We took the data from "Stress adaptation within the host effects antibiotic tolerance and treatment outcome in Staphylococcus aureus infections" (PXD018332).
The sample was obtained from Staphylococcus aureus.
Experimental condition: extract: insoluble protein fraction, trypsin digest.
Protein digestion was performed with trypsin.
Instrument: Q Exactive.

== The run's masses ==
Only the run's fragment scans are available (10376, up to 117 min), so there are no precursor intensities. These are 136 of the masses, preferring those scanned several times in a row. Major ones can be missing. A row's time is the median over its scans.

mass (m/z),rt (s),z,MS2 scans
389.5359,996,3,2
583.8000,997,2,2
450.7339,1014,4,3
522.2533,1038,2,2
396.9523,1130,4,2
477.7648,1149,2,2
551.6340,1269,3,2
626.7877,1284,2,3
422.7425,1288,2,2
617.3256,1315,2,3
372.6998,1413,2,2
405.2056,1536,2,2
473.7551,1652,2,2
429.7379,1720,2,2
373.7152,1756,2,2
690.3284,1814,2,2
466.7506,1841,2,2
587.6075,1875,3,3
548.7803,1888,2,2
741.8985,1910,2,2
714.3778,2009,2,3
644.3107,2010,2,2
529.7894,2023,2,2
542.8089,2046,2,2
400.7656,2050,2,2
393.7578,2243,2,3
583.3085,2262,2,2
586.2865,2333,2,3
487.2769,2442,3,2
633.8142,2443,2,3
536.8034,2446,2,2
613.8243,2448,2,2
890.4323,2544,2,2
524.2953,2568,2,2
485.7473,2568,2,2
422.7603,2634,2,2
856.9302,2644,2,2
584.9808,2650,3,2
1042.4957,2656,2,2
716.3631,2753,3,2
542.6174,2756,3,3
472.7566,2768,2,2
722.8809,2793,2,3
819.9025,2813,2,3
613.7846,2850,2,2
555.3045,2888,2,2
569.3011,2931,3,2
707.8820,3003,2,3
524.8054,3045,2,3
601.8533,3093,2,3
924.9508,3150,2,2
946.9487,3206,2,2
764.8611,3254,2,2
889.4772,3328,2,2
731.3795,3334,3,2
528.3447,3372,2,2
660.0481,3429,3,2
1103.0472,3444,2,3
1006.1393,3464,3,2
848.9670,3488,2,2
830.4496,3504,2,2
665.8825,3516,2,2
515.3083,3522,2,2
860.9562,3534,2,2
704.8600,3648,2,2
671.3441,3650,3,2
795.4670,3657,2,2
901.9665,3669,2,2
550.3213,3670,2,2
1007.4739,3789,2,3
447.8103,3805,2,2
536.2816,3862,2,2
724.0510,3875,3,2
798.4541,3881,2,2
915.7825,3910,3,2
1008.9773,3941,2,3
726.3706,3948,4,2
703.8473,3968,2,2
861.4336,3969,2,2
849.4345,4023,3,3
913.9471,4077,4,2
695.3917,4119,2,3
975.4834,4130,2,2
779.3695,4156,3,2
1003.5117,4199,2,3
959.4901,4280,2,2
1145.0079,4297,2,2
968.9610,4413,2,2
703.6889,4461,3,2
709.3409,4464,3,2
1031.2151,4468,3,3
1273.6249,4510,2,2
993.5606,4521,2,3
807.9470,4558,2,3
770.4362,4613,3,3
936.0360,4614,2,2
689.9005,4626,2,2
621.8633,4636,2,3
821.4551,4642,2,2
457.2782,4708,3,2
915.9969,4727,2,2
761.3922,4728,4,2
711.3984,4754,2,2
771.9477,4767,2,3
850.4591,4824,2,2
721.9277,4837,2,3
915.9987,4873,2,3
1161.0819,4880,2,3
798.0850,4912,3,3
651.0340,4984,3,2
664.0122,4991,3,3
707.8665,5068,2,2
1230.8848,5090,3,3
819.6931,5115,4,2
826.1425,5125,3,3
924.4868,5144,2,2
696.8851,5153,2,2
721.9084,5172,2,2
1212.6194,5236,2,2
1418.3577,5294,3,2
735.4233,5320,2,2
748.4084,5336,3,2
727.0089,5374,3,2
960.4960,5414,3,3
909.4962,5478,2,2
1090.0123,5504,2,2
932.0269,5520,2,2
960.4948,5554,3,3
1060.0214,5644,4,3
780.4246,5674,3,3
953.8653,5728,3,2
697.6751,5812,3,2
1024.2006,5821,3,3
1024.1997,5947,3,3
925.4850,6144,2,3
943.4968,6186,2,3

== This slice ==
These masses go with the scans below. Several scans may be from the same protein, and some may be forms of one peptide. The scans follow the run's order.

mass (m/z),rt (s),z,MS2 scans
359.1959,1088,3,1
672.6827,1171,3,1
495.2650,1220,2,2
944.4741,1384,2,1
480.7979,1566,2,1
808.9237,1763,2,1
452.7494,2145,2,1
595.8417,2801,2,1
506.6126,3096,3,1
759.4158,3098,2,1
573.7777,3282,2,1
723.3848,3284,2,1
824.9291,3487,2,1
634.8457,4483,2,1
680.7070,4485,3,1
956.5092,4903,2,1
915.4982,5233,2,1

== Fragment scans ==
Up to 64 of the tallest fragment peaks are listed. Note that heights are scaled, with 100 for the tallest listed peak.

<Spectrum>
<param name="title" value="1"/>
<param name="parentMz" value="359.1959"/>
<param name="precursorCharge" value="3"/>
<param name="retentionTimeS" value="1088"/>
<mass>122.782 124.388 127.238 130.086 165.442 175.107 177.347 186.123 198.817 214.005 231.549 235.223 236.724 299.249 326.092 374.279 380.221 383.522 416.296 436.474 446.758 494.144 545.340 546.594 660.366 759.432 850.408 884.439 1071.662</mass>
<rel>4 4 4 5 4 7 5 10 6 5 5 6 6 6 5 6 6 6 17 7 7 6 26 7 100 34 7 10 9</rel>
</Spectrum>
Leading candidate: TTNVDELKR
Confidence: 99%
Alternative assignments: none close
From: Carbamate kinase 1 (arcC1, Q99UU0)
What each peak is: a2 at 175.11, y6²⁺ at 380.22, y3 at 416.30, y4 at 545.34, y5 at 660.37, y6 at 759.43, b8-NH3 at 884.44

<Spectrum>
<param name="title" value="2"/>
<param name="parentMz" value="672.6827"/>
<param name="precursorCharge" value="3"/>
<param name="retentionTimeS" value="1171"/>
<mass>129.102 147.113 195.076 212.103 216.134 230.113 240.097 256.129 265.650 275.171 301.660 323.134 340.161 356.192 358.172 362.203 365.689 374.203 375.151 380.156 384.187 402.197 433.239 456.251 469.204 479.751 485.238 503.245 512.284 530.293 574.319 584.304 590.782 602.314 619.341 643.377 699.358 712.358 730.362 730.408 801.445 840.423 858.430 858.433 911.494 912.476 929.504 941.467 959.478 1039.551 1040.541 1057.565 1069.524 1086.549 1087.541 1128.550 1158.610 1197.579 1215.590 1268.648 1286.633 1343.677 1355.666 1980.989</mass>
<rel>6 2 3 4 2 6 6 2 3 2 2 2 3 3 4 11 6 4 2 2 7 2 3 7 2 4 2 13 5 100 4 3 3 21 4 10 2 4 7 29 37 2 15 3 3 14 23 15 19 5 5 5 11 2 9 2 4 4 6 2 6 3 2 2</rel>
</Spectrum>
Leading candidate: KSSAEVQQTQQASIPASQK
Confidence: 99%
Alternative assignments: none close
From: 30 kDa neutral phosphatase (P21222)
What each peak is: y1-H2O at 129.10, y1 at 147.11, internal QT-H2O at 212.10, b2 at 216.13, internal QT at 230.11, internal PAS at 256.13, y5²⁺ at 265.65, y2 at 275.17, b6²⁺ at 301.66, internal QQT-H2O at 340.16, b4-H2O at 356.19, internal QQT at 358.17, y3 at 362.20, b7²⁺ at 365.69, b4 at 374.20, internal SSAE at 375.15, internal PASQ at 384.19, y4 at 433.24, y9-H2O²⁺ at 456.25, b5-H2O at 485.24, b5 at 503.25, y5-H2O at 512.28, y5 at 530.29, a6 at 574.32, b6-H2O at 584.30, b6 at 602.31, y6 at 643.38, y13-NH3²⁺ at 699.36, b7-H2O at 712.36, y7 at 730.41, y8 at 801.45, b8-H2O at 840.42, b8 at 858.43, y9-H2O at 911.49, y9-NH3 at 912.48, y9 at 929.50, b9-H2O at 941.47, b9 at 959.48, y10-H2O at 1039.55, y10-NH3 at 1040.54, y10 at 1057.57, b10-H2O at 1069.52, b10 at 1087.54, y11 at 1158.61, b11-H2O at 1197.58, b11 at 1215.59, b12 at 1286.63

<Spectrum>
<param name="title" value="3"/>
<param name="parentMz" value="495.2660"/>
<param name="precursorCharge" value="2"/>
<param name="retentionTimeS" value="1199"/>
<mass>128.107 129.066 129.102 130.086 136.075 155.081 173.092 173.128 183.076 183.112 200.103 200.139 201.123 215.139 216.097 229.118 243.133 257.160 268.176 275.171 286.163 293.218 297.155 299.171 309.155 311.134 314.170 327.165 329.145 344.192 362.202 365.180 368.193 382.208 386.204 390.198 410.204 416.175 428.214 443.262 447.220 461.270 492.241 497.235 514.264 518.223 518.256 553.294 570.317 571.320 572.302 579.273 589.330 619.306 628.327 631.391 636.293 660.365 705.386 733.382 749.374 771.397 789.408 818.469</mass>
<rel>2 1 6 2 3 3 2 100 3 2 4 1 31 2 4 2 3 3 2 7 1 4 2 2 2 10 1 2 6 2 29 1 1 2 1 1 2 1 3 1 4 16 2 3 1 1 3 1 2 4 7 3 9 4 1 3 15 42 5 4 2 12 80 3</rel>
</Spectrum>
Leading candidate: SLEAQVSQK
Confidence: 99%
Alternative assignments: none close
From: Protein translocase subunit SecY (secY, Q99S39)
What each peak is: y1-H2O at 129.10, y1-NH3 at 130.09, a2 at 173.13, b2-H2O at 183.11, internal AQ at 200.10, b2 at 201.12, internal LE-CO at 215.14, internal SQ at 216.10, internal LE at 243.13, y2-H2O at 257.16, y2 at 275.17, y5-H2O²⁺ at 286.16, internal AQV at 299.17, internal EAQ-H2O at 311.13, internal LEA at 314.17, internal EAQ at 329.15, y3-H2O at 344.19, y3 at 362.20, y7-H2O²⁺ at 386.20, internal EAQV at 428.21, y4-H2O at 443.26, y4 at 461.27, y5-H2O at 571.32, y5-NH3 at 572.30, y5 at 589.33, b6 at 628.33, y6 at 660.37, y7-H2O at 771.40, y7 at 789.41

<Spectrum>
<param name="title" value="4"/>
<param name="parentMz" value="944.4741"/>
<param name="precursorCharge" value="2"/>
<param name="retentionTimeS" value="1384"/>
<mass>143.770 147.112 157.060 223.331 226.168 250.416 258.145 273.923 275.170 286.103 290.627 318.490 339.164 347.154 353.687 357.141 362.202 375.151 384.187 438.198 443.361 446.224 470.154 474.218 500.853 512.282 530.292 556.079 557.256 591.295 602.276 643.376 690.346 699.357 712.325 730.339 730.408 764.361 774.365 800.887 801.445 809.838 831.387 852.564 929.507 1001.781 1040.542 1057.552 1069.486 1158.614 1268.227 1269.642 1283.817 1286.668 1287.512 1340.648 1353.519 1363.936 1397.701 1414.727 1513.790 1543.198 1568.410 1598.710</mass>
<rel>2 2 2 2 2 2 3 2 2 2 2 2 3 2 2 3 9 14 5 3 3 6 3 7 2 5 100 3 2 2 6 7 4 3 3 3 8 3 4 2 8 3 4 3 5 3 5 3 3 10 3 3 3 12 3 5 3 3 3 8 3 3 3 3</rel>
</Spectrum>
Relative to scan 2, this peptide measures about 128.09 Da lighter. The peaks in common include scan 2's y3, y5, y6, y7, y8, y9, y10 and y11. Shifted by that mass: scan 2's b5 to 375.15 (b4 here), b6 to 474.22 (b5 here), b8 to 730.34 (b7 here), b9 to 831.39 (b8 here).
Leading candidate: SSAEVQQTQQASIPASQK
Confidence: 99%
Alternative assignments: none close
From: 30 kDa neutral phosphatase (P21222)
What each peak is: y1 at 147.11, b2-H2O at 157.06, y2-NH3 at 258.15, y2 at 275.17, a4 at 347.15, b4-H2O at 357.14, y3 at 362.20, b4 at 375.15, internal PASQ at 384.19, a5 at 446.22, b5 at 474.22, y5-H2O at 512.28, y5 at 530.29, b6 at 602.28, y6 at 643.38, y13-NH3²⁺ at 699.36, b7-H2O at 712.33, b7 at 730.34, y7 at 730.41, y8 at 801.45, b8 at 831.39, y9 at 929.51, y10-NH3 at 1040.54, y10 at 1057.55, b10-H2O at 1069.49, y11 at 1158.61, y12-NH3 at 1269.64, y12 at 1286.67, b13-H2O at 1340.65, y13-NH3 at 1397.70, y13 at 1414.73, y14 at 1513.79

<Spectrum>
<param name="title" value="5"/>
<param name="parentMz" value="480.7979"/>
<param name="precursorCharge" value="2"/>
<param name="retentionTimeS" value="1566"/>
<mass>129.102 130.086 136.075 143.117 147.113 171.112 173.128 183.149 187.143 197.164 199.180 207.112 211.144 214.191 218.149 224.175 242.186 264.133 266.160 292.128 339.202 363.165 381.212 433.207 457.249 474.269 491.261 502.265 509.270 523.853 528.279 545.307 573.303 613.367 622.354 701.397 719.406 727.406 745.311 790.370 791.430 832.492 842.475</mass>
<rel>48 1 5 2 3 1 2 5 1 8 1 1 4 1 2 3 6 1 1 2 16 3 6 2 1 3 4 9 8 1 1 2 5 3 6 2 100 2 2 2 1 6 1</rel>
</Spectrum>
Leading candidate: KIPIQYAK
Confidence: 99%
Alternative assignments: none close
From: Protein translocase subunit SecY (secY, Q99S39)
What each peak is: y1-H2O at 129.10, y1-NH3 at 130.09, Y immonium at 136.08, y1 at 147.11, internal IP-CO at 183.15, internal IP at 211.14, a2 at 214.19, y2 at 218.15, b2-H2O at 224.18, b2 at 242.19, internal QY-CO at 264.13, internal QY at 292.13, internal PIQ at 339.20, internal QYA at 363.17, y3 at 381.21, y4-H2O at 491.26, internal PIQY at 502.27, y4 at 509.27, internal PIQYA at 573.30, y5 at 622.35, y6 at 719.41, y7 at 832.49

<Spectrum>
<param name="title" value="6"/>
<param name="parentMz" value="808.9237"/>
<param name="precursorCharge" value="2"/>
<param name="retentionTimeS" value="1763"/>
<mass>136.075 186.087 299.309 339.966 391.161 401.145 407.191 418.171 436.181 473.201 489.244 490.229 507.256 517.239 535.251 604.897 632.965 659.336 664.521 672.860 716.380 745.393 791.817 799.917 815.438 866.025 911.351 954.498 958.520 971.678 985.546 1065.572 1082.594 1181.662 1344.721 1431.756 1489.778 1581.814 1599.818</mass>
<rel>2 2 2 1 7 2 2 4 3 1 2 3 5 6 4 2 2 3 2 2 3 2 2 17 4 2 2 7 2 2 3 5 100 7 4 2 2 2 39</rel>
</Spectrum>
Leading candidate: QGSYVPGIRPGEQTK
Confidence: 99%
Alternative assignments: none close
From: Protein translocase subunit SecY (secY, Q99S39)
What each peak is: Y immonium at 136.08, b2 at 186.09, internal GSYV at 407.19, b4-H2O at 418.17, b4 at 436.18, a5 at 507.26, b5-H2O at 517.24, b5 at 535.25, y6 at 659.34, y12²⁺ at 672.86, y13²⁺ at 716.38, parent-H2O²⁺ at 799.92, y7 at 815.44, b9 at 958.52, y9 at 985.55, y10-NH3 at 1065.57, y10 at 1082.59, y11 at 1181.66, y12 at 1344.72, y13 at 1431.76

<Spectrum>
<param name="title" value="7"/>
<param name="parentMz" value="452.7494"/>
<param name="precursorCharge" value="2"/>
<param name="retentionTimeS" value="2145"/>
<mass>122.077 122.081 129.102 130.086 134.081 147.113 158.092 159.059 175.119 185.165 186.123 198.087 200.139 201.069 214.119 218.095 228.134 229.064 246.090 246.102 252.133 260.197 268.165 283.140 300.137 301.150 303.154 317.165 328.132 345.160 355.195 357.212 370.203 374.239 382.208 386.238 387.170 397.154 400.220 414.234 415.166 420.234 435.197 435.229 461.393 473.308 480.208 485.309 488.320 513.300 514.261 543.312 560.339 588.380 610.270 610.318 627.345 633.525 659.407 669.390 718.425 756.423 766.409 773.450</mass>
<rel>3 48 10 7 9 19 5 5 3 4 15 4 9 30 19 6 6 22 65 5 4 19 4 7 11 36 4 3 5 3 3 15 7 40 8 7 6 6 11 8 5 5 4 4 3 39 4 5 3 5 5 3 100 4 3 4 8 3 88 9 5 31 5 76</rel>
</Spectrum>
Leading candidate: MNVSVNIK
Confidence: 99%
Alternative assignments: none close
From: Teichoic acids export ATP-binding protein TagH (tagH, Q9LC44)
What each peak is: y1-H2O at 129.10, y1-NH3 at 130.09, y1 at 147.11, internal NV-CO at 186.12, internal NI-CO at 200.14, internal NV at 214.12, a2 at 218.10, internal NI at 228.13, b2-NH3 at 229.06, b2 at 246.09, y2 at 260.20, internal NVS-H2O at 283.14, internal NVS at 301.15, a3 at 317.17, b3-NH3 at 328.13, b3 at 345.16, y3-NH3 at 357.21, y3 at 374.24, internal NVSV at 400.22, internal SVNI at 414.23, b4-NH3 at 415.17, y4 at 473.31, y5-NH3 at 543.31, y5 at 560.34, y6 at 659.41, y7-NH3 at 756.42, y7 at 773.45

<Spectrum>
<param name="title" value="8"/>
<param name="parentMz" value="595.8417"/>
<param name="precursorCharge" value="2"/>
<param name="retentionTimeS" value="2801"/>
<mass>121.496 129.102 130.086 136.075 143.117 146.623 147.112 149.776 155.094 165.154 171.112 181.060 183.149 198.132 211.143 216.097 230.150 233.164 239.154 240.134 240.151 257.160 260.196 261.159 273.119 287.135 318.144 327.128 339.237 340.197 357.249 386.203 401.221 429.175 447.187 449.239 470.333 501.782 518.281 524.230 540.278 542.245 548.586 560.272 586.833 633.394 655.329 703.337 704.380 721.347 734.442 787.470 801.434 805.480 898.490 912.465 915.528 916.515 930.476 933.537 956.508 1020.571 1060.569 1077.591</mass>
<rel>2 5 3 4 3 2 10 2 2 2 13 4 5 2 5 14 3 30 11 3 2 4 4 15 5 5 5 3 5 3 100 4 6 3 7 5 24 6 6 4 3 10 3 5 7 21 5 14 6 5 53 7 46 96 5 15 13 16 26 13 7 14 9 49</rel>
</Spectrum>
Leading candidate: LGSQATYLPLK
Confidence: 99%
Alternative assignments: none close
From: Protein translocase subunit SecY (secY, Q99S39)
What each peak is: y1-H2O at 129.10, y1-NH3 at 130.09, Y immonium at 136.08, a2 at 143.12, y1 at 147.11, b2 at 171.11, internal LP-CO at 183.15, internal LP at 211.14, internal SQ at 216.10, a3 at 230.15, b3-H2O at 240.13, y2 at 260.20, internal GSQ at 273.12, internal SQA at 287.14, y3-H2O at 339.24, y3 at 357.25, b4 at 386.20, internal ATYL at 449.24, y4 at 470.33, y9-H2O²⁺ at 501.78, b6-H2O at 540.28, parent-H2O²⁺ at 586.83, y5 at 633.39, b7-H2O at 703.34, b7 at 721.35, y6 at 734.44, y7-H2O at 787.47, y7 at 805.48, y8-H2O at 915.53, y8-NH3 at 916.52, y8 at 933.54, y9 at 1020.57, y10-NH3 at 1060.57, y10 at 1077.59
Another precursor seems to contribute: FIEPSVEEIK (2+), giving b2 at 261.16, y4 at 518.28, y6 at 704.38, y7 at 801.43, y8 at 930.48

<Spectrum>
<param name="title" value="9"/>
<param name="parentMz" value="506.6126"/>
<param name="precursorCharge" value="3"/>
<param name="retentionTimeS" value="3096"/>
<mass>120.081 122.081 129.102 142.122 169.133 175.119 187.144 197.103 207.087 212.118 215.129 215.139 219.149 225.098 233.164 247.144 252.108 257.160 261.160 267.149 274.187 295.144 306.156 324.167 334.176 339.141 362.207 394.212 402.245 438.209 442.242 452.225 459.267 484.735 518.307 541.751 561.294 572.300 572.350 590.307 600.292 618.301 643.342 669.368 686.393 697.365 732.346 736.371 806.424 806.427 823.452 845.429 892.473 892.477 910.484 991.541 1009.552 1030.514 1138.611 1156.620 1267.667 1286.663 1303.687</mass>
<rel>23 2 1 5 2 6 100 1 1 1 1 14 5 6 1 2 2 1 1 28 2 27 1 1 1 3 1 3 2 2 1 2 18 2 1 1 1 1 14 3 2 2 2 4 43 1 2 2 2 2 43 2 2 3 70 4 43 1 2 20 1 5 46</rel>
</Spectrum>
Leading candidate: TIFFVSHNLGQVR
Confidence: 99%
Alternative assignments: none close
From: Teichoic acids export ATP-binding protein TagH (tagH, Q9LC44)
What each peak is: F immonium at 120.08, y1 at 175.12, a2 at 187.14, internal SH-CO at 197.10, internal SH-H2O at 207.09, b2 at 215.14, internal FV-CO at 219.15, internal SH at 225.10, internal IF-CO at 233.16, internal FV at 247.14, internal HN at 252.11, y2-NH3 at 257.16, internal IF at 261.16, internal FF-CO at 267.15, y2 at 274.19, internal FF at 295.14, internal VSH-H2O at 306.16, internal VSH at 324.17, internal FVS at 334.18, internal SHN at 339.14, b3 at 362.21, internal FFV at 394.21, y3 at 402.25, internal VSHN at 438.21, y4-NH3 at 442.24, internal SHNL at 452.23, y4 at 459.27, y5 at 572.35, y11-H2O²⁺ at 643.34, y6-NH3 at 669.37, y6 at 686.39, y7-NH3 at 806.43, y7 at 823.45, y8-H2O at 892.48, y8 at 910.48, y9-H2O at 991.54, y9 at 1009.55, y10-H2O at 1138.61, y10 at 1156.62, y11-NH3 at 1286.66, y11 at 1303.69

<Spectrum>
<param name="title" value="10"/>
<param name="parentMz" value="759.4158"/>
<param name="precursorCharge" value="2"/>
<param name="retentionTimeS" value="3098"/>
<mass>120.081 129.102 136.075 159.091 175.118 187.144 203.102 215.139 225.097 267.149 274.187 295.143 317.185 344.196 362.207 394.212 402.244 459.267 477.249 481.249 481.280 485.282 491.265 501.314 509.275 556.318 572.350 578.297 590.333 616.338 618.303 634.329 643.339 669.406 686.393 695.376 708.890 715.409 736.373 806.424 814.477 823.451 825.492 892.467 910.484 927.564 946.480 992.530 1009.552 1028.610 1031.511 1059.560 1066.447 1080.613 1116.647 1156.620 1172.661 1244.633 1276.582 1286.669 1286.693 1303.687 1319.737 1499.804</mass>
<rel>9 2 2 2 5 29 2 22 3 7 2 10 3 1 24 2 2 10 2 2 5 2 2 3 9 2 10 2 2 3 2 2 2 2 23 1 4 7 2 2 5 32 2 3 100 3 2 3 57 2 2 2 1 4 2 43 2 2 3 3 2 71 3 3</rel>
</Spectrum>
The same neutral mass as scan 9, at another charge and at about the same time. Recurring here: that scan's y4, y5, y6, y7, y8, y9, y10 and y11.
Leading candidate: TIFFVSHNLGQVR
Confidence: 99%
Alternative assignments: none close
From: Teichoic acids export ATP-binding protein TagH (tagH, Q9LC44)
What each peak is: F immonium at 120.08, y1 at 175.12, a2 at 187.14, b2 at 215.14, internal SH at 225.10, internal FF-CO at 267.15, y2 at 274.19, internal FF at 295.14, b3-H2O at 344.20, b3 at 362.21, internal FFV at 394.21, y3 at 402.24, y4 at 459.27, a4 at 481.28, b4-H2O at 491.27, b4 at 509.28, y5 at 572.35, b5-H2O at 590.33, y11-H2O²⁺ at 643.34, y6 at 686.39, b6 at 695.38, y12²⁺ at 708.89, y7-NH3 at 806.42, y7 at 823.45, y8-H2O at 892.47, y8 at 910.48, b8 at 946.48, y9-NH3 at 992.53, y9 at 1009.55, b9 at 1059.56, y10 at 1156.62, b11 at 1244.63, y11-NH3 at 1286.67, y11 at 1303.69
Another precursor seems to contribute: YGSGSVFMKPAAPGTGVIAGGPVR (3+), giving y5 at 485.28, y6 at 556.32, y7 at 669.41, y9 at 825.49, y12 at 1080.61, y15 at 1319.74

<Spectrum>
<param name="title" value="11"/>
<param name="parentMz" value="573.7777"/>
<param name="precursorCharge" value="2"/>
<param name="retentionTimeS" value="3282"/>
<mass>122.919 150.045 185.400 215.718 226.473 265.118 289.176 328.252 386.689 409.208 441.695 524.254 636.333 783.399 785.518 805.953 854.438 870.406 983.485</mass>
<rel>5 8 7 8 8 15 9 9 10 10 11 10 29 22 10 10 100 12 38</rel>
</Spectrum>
Leading candidate: YEAFLNDFK
Confidence: 99%
Alternative assignments: none close
From: Teichoic acids export ATP-binding protein TagH (tagH, Q9LC44)
What each peak is: a2 at 265.12, y3 at 409.21, y5 at 636.33, y6 at 783.40, y7 at 854.44, y8 at 983.49

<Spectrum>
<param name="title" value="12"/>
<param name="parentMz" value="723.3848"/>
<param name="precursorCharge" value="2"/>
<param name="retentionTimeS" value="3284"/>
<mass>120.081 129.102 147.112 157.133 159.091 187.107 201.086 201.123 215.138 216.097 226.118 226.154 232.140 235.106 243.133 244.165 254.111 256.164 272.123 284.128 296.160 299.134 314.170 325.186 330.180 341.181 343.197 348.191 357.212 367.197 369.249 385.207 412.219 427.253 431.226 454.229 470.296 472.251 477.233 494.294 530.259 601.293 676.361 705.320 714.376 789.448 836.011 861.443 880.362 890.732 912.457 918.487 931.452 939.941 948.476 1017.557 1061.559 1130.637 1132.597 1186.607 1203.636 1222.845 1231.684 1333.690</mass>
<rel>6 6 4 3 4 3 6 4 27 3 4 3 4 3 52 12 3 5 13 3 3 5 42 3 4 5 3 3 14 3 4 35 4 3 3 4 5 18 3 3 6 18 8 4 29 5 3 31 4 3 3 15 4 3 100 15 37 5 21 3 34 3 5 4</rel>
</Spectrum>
Leading candidate: IEAAISFIENNPK
Confidence: 99%
Alternative assignments: none close
From: Carbamate kinase 1 (arcC1, Q99UU0)
What each peak is: F immonium at 120.08, y1-H2O at 129.10, y1 at 147.11, internal EA at 201.09, internal IS at 201.12, a2 at 215.14, y2-H2O at 226.15, internal SF at 235.11, b2 at 243.13, y2 at 244.17, internal EAA-H2O at 254.11, internal AAI at 256.16, internal EAA at 272.12, b3-H2O at 296.16, b3 at 314.17, internal ISF-H2O at 330.18, y3-NH3 at 341.18, internal AAIS at 343.20, internal ISF at 348.19, a4 at 357.21, b4-H2O at 367.20, b4 at 385.21, y7²⁺ at 431.23, y4 at 472.25, internal SFIE at 477.23, y5 at 601.29, y6 at 714.38, y7 at 861.44, y8-NH3 at 931.45, y8 at 948.48, y9 at 1061.56, y10 at 1132.60, y11-NH3 at 1186.61, y11 at 1203.64

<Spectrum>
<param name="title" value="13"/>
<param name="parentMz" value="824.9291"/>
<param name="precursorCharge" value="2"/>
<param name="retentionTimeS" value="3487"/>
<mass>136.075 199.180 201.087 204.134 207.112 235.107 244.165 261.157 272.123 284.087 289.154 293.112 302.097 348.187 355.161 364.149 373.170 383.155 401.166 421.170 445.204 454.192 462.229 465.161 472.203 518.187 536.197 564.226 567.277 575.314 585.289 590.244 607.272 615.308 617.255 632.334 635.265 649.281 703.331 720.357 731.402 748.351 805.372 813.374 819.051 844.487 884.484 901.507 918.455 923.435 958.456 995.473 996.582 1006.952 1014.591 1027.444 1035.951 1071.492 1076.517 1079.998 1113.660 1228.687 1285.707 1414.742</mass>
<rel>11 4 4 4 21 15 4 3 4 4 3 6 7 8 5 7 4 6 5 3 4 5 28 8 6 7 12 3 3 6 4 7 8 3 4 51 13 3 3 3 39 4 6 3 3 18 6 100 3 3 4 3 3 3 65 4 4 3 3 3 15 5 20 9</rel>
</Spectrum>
Leading candidate: AYEGDVIGLVGINGSGK
Confidence: 99%
Alternative assignments: none close
From: Teichoic acids export ATP-binding protein TagH (tagH, Q9LC44)
What each peak is: Y immonium at 136.08, y2 at 204.13, a2 at 207.11, b2 at 235.11, internal GDV at 272.12, internal EGD-H2O at 284.09, internal YE at 293.11, internal EGD at 302.10, y4 at 348.19, b3 at 364.15, internal EGDV at 401.17, b4 at 421.17, y5-NH3 at 445.20, y5 at 462.23, internal YEGD at 465.16, b5-H2O at 518.19, b5 at 536.20, y6 at 575.31, a6 at 607.27, y7-NH3 at 615.31, b6-H2O at 617.26, y7 at 632.33, b6 at 635.27, a7 at 720.36, y8 at 731.40, b7 at 748.35, b8 at 805.37, y9 at 844.49, y10-NH3 at 884.48, y10 at 901.51, b9 at 918.46, y11-H2O at 996.58, y11 at 1014.59, y12 at 1113.66, y13 at 1228.69, y14 at 1285.71, y15 at 1414.74

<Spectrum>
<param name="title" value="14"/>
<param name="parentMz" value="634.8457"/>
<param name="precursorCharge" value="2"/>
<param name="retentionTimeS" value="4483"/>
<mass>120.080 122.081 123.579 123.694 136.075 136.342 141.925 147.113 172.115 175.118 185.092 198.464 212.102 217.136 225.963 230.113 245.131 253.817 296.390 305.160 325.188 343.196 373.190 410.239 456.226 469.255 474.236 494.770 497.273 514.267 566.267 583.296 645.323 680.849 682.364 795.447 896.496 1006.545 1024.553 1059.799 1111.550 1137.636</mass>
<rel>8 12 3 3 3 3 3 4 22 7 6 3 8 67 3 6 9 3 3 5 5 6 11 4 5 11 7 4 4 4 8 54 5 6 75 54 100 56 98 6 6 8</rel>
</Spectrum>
Leading candidate: MIQTLVNFFR
Confidence: 99%
Alternative assignments: none close
From: Protein translocase subunit SecY (secY, Q99S39)
What each peak is: F immonium at 120.08, y1 at 175.12, internal QT-H2O at 212.10, a2 at 217.14, internal QT at 230.11, b2 at 245.13, y2-NH3 at 305.16, internal IQT-H2O at 325.19, internal IQT at 343.20, b3 at 373.19, b4-H2O at 456.23, y3 at 469.26, b4 at 474.24, y4-NH3 at 566.27, y4 at 583.30, y5 at 682.36, y6 at 795.45, y7 at 896.50, y8-H2O at 1006.55, y8 at 1024.55, y9 at 1137.64

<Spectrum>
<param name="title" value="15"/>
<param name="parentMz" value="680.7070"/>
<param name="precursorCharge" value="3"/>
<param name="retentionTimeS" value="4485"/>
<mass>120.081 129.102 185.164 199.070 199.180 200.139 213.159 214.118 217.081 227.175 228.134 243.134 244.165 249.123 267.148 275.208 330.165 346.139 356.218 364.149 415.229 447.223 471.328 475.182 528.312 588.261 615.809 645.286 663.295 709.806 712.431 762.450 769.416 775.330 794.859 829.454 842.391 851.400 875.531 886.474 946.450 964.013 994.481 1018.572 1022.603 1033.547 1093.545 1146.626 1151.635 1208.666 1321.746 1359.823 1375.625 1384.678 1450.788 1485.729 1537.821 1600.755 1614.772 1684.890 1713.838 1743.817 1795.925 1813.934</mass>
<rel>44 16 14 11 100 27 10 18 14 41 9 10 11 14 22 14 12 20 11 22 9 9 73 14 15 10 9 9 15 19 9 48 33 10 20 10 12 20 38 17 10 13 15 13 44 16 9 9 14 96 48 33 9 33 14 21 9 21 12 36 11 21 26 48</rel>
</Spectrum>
Leading candidate: IIEFSELGEFIYQPVKK
Confidence: 99%
Alternative assignments: none close
From: Teichoic acids export ATP-binding protein TagH (tagH, Q9LC44)
What each peak is: F immonium at 120.08, y1-H2O at 129.10, internal SE-H2O at 199.07, a2 at 199.18, internal SE at 217.08, b2 at 227.18, internal IE at 243.13, y2 at 275.21, internal SEL at 330.17, internal EFS-H2O at 346.14, b3 at 356.22, internal EFS at 364.15, internal LGEF at 447.22, y4 at 471.33, y6 at 762.45, y13²⁺ at 769.42, y7 at 875.53, y16²⁺ at 964.01, y8 at 1022.60, y9 at 1151.64, y10 at 1208.67, y11 at 1321.75, y12 at 1450.79, y13 at 1537.82, y14 at 1684.89, y15-H2O at 1795.93, y15 at 1813.93

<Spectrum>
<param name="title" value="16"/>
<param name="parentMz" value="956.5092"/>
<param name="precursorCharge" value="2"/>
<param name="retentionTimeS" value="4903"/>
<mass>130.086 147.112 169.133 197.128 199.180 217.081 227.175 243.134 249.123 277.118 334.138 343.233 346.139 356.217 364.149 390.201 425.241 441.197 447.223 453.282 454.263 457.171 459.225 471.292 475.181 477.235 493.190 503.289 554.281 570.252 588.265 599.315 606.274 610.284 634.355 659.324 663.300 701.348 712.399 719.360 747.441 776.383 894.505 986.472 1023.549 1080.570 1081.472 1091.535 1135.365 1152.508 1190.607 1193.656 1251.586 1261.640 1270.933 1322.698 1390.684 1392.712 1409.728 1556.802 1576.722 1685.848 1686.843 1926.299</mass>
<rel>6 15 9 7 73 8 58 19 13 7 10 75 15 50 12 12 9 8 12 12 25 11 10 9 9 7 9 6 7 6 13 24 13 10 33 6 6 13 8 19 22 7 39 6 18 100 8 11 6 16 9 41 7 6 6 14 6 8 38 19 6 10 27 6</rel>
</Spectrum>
Against scan 15, the neutral mass is about 128.10 Da lighter. Shared peaks include that scan's b2 and b3. Moved by the same mass: that scan's y2 to 147.11 (y1 here), y4 to 343.23 (y3 here), y6 to 634.36 (y5 here), y7 to 747.44 (y6 here), y8 to 894.51 (y7 here).
Leading candidate: IIEFSELGEFIYQPVK
Confidence: 99%
Alternative assignments: none close
From: Teichoic acids export ATP-binding protein TagH (tagH, Q9LC44)
What each peak is: y1-NH3 at 130.09, y1 at 147.11, internal PV-CO at 169.13, internal PV at 197.13, a2 at 199.18, internal SE at 217.08, b2 at 227.18, internal IE at 243.13, internal EF-CO at 249.12, internal EF at 277.12, internal GEF at 334.14, y3 at 343.23, internal EFS-H2O at 346.14, b3 at 356.22, internal EFS at 364.15, internal IEF at 390.20, internal LGEF at 447.22, y4-H2O at 453.28, y4-NH3 at 454.26, y4 at 471.29, internal IEFS at 477.24, internal EFSE at 493.19, b4 at 503.29, y5 at 634.36, b6-H2O at 701.35, b6 at 719.36, y6 at 747.44, y7 at 894.51, y8 at 1023.55, y9 at 1080.57, y10 at 1193.66, y11 at 1322.70, y12-NH3 at 1392.71, y12 at 1409.73, y13 at 1556.80, y14 at 1685.85

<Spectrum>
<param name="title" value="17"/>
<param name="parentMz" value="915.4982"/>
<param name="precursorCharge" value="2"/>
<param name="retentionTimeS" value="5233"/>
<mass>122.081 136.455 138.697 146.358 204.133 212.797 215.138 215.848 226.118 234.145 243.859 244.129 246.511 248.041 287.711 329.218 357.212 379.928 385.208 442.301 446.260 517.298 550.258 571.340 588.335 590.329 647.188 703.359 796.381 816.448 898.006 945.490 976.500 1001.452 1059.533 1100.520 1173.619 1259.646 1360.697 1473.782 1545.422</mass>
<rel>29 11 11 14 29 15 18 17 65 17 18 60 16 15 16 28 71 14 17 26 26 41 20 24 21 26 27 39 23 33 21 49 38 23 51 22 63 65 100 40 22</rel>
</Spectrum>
Leading candidate: GSVLITSLNELDAALEGK
Confidence: 99%
Alternative assignments: none close
From: Carbamate kinase 1 (arcC1, Q99UU0)
What each peak is: y2 at 204.13, internal IT at 215.14, b3-H2O at 226.12, b3 at 244.13, a4 at 329.22, b4 at 357.21, internal AALE at 385.21, y4 at 446.26, y5 at 517.30, b6 at 571.34, y6 at 588.34, y7 at 703.36, y8 at 816.45, y9 at 945.49, y10 at 1059.53, y12 at 1259.65, y13 at 1360.70, y14 at 1473.78

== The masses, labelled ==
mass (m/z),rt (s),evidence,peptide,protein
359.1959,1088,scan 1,TTNVDELKR,arcC1
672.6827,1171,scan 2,KSSAEVQQTQQASIPASQK,30 kDa neutral phosphatase (P21222)
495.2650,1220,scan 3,SLEAQVSQK,secY
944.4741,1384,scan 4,SSAEVQQTQQASIPASQK,30 kDa neutral phosphatase (P21222)
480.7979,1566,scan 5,KIPIQYAK,secY
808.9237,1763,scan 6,QGSYVPGIRPGEQTK,secY
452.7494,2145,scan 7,MNVSVNIK,tagH
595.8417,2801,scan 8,LGSQATYLPLK,secY
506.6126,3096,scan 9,TIFFVSHNLGQVR,tagH
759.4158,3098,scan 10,TIFFVSHNLGQVR,tagH
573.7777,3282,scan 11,YEAFLNDFK,tagH
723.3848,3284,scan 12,IEAAISFIENNPK,arcC1
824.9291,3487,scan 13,AYEGDVIGLVGINGSGK,tagH
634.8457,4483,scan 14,MIQTLVNFFR,secY
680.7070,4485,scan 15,IIEFSELGEFIYQPVKK,tagH
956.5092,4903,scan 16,IIEFSELGEFIYQPVK,tagH
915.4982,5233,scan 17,GSVLITSLNELDAALEGK,arcC1

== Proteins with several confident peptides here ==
- Scans 1, 12 and 17: 3 peptides of Carbamate kinase 1 (arcC1, Q99UU0). These scans cover residues 249-257 and 273-303 of its 310 residues.
- Scans 2 and 4: 2 peptides of 30 kDa neutral phosphatase (P21222). These scans cover residues 1-19 of its 35 residues.
- Scans 3, 5, 6, 8 and 14: 5 peptides of Protein translocase subunit SecY (secY, Q99S39). These scans cover residues 1-10, 240-247, 254-264, 342-356 and 414-422 of its 430 residues.
- Scans 7, 9, 10, 11, 13, 15 and 16: 6 peptides of Teichoic acids export ATP-binding protein TagH (tagH, Q9LC44). These scans cover residues 1-8, 47-63, 127-143, 195-207 and 234-242 of its 264 residues.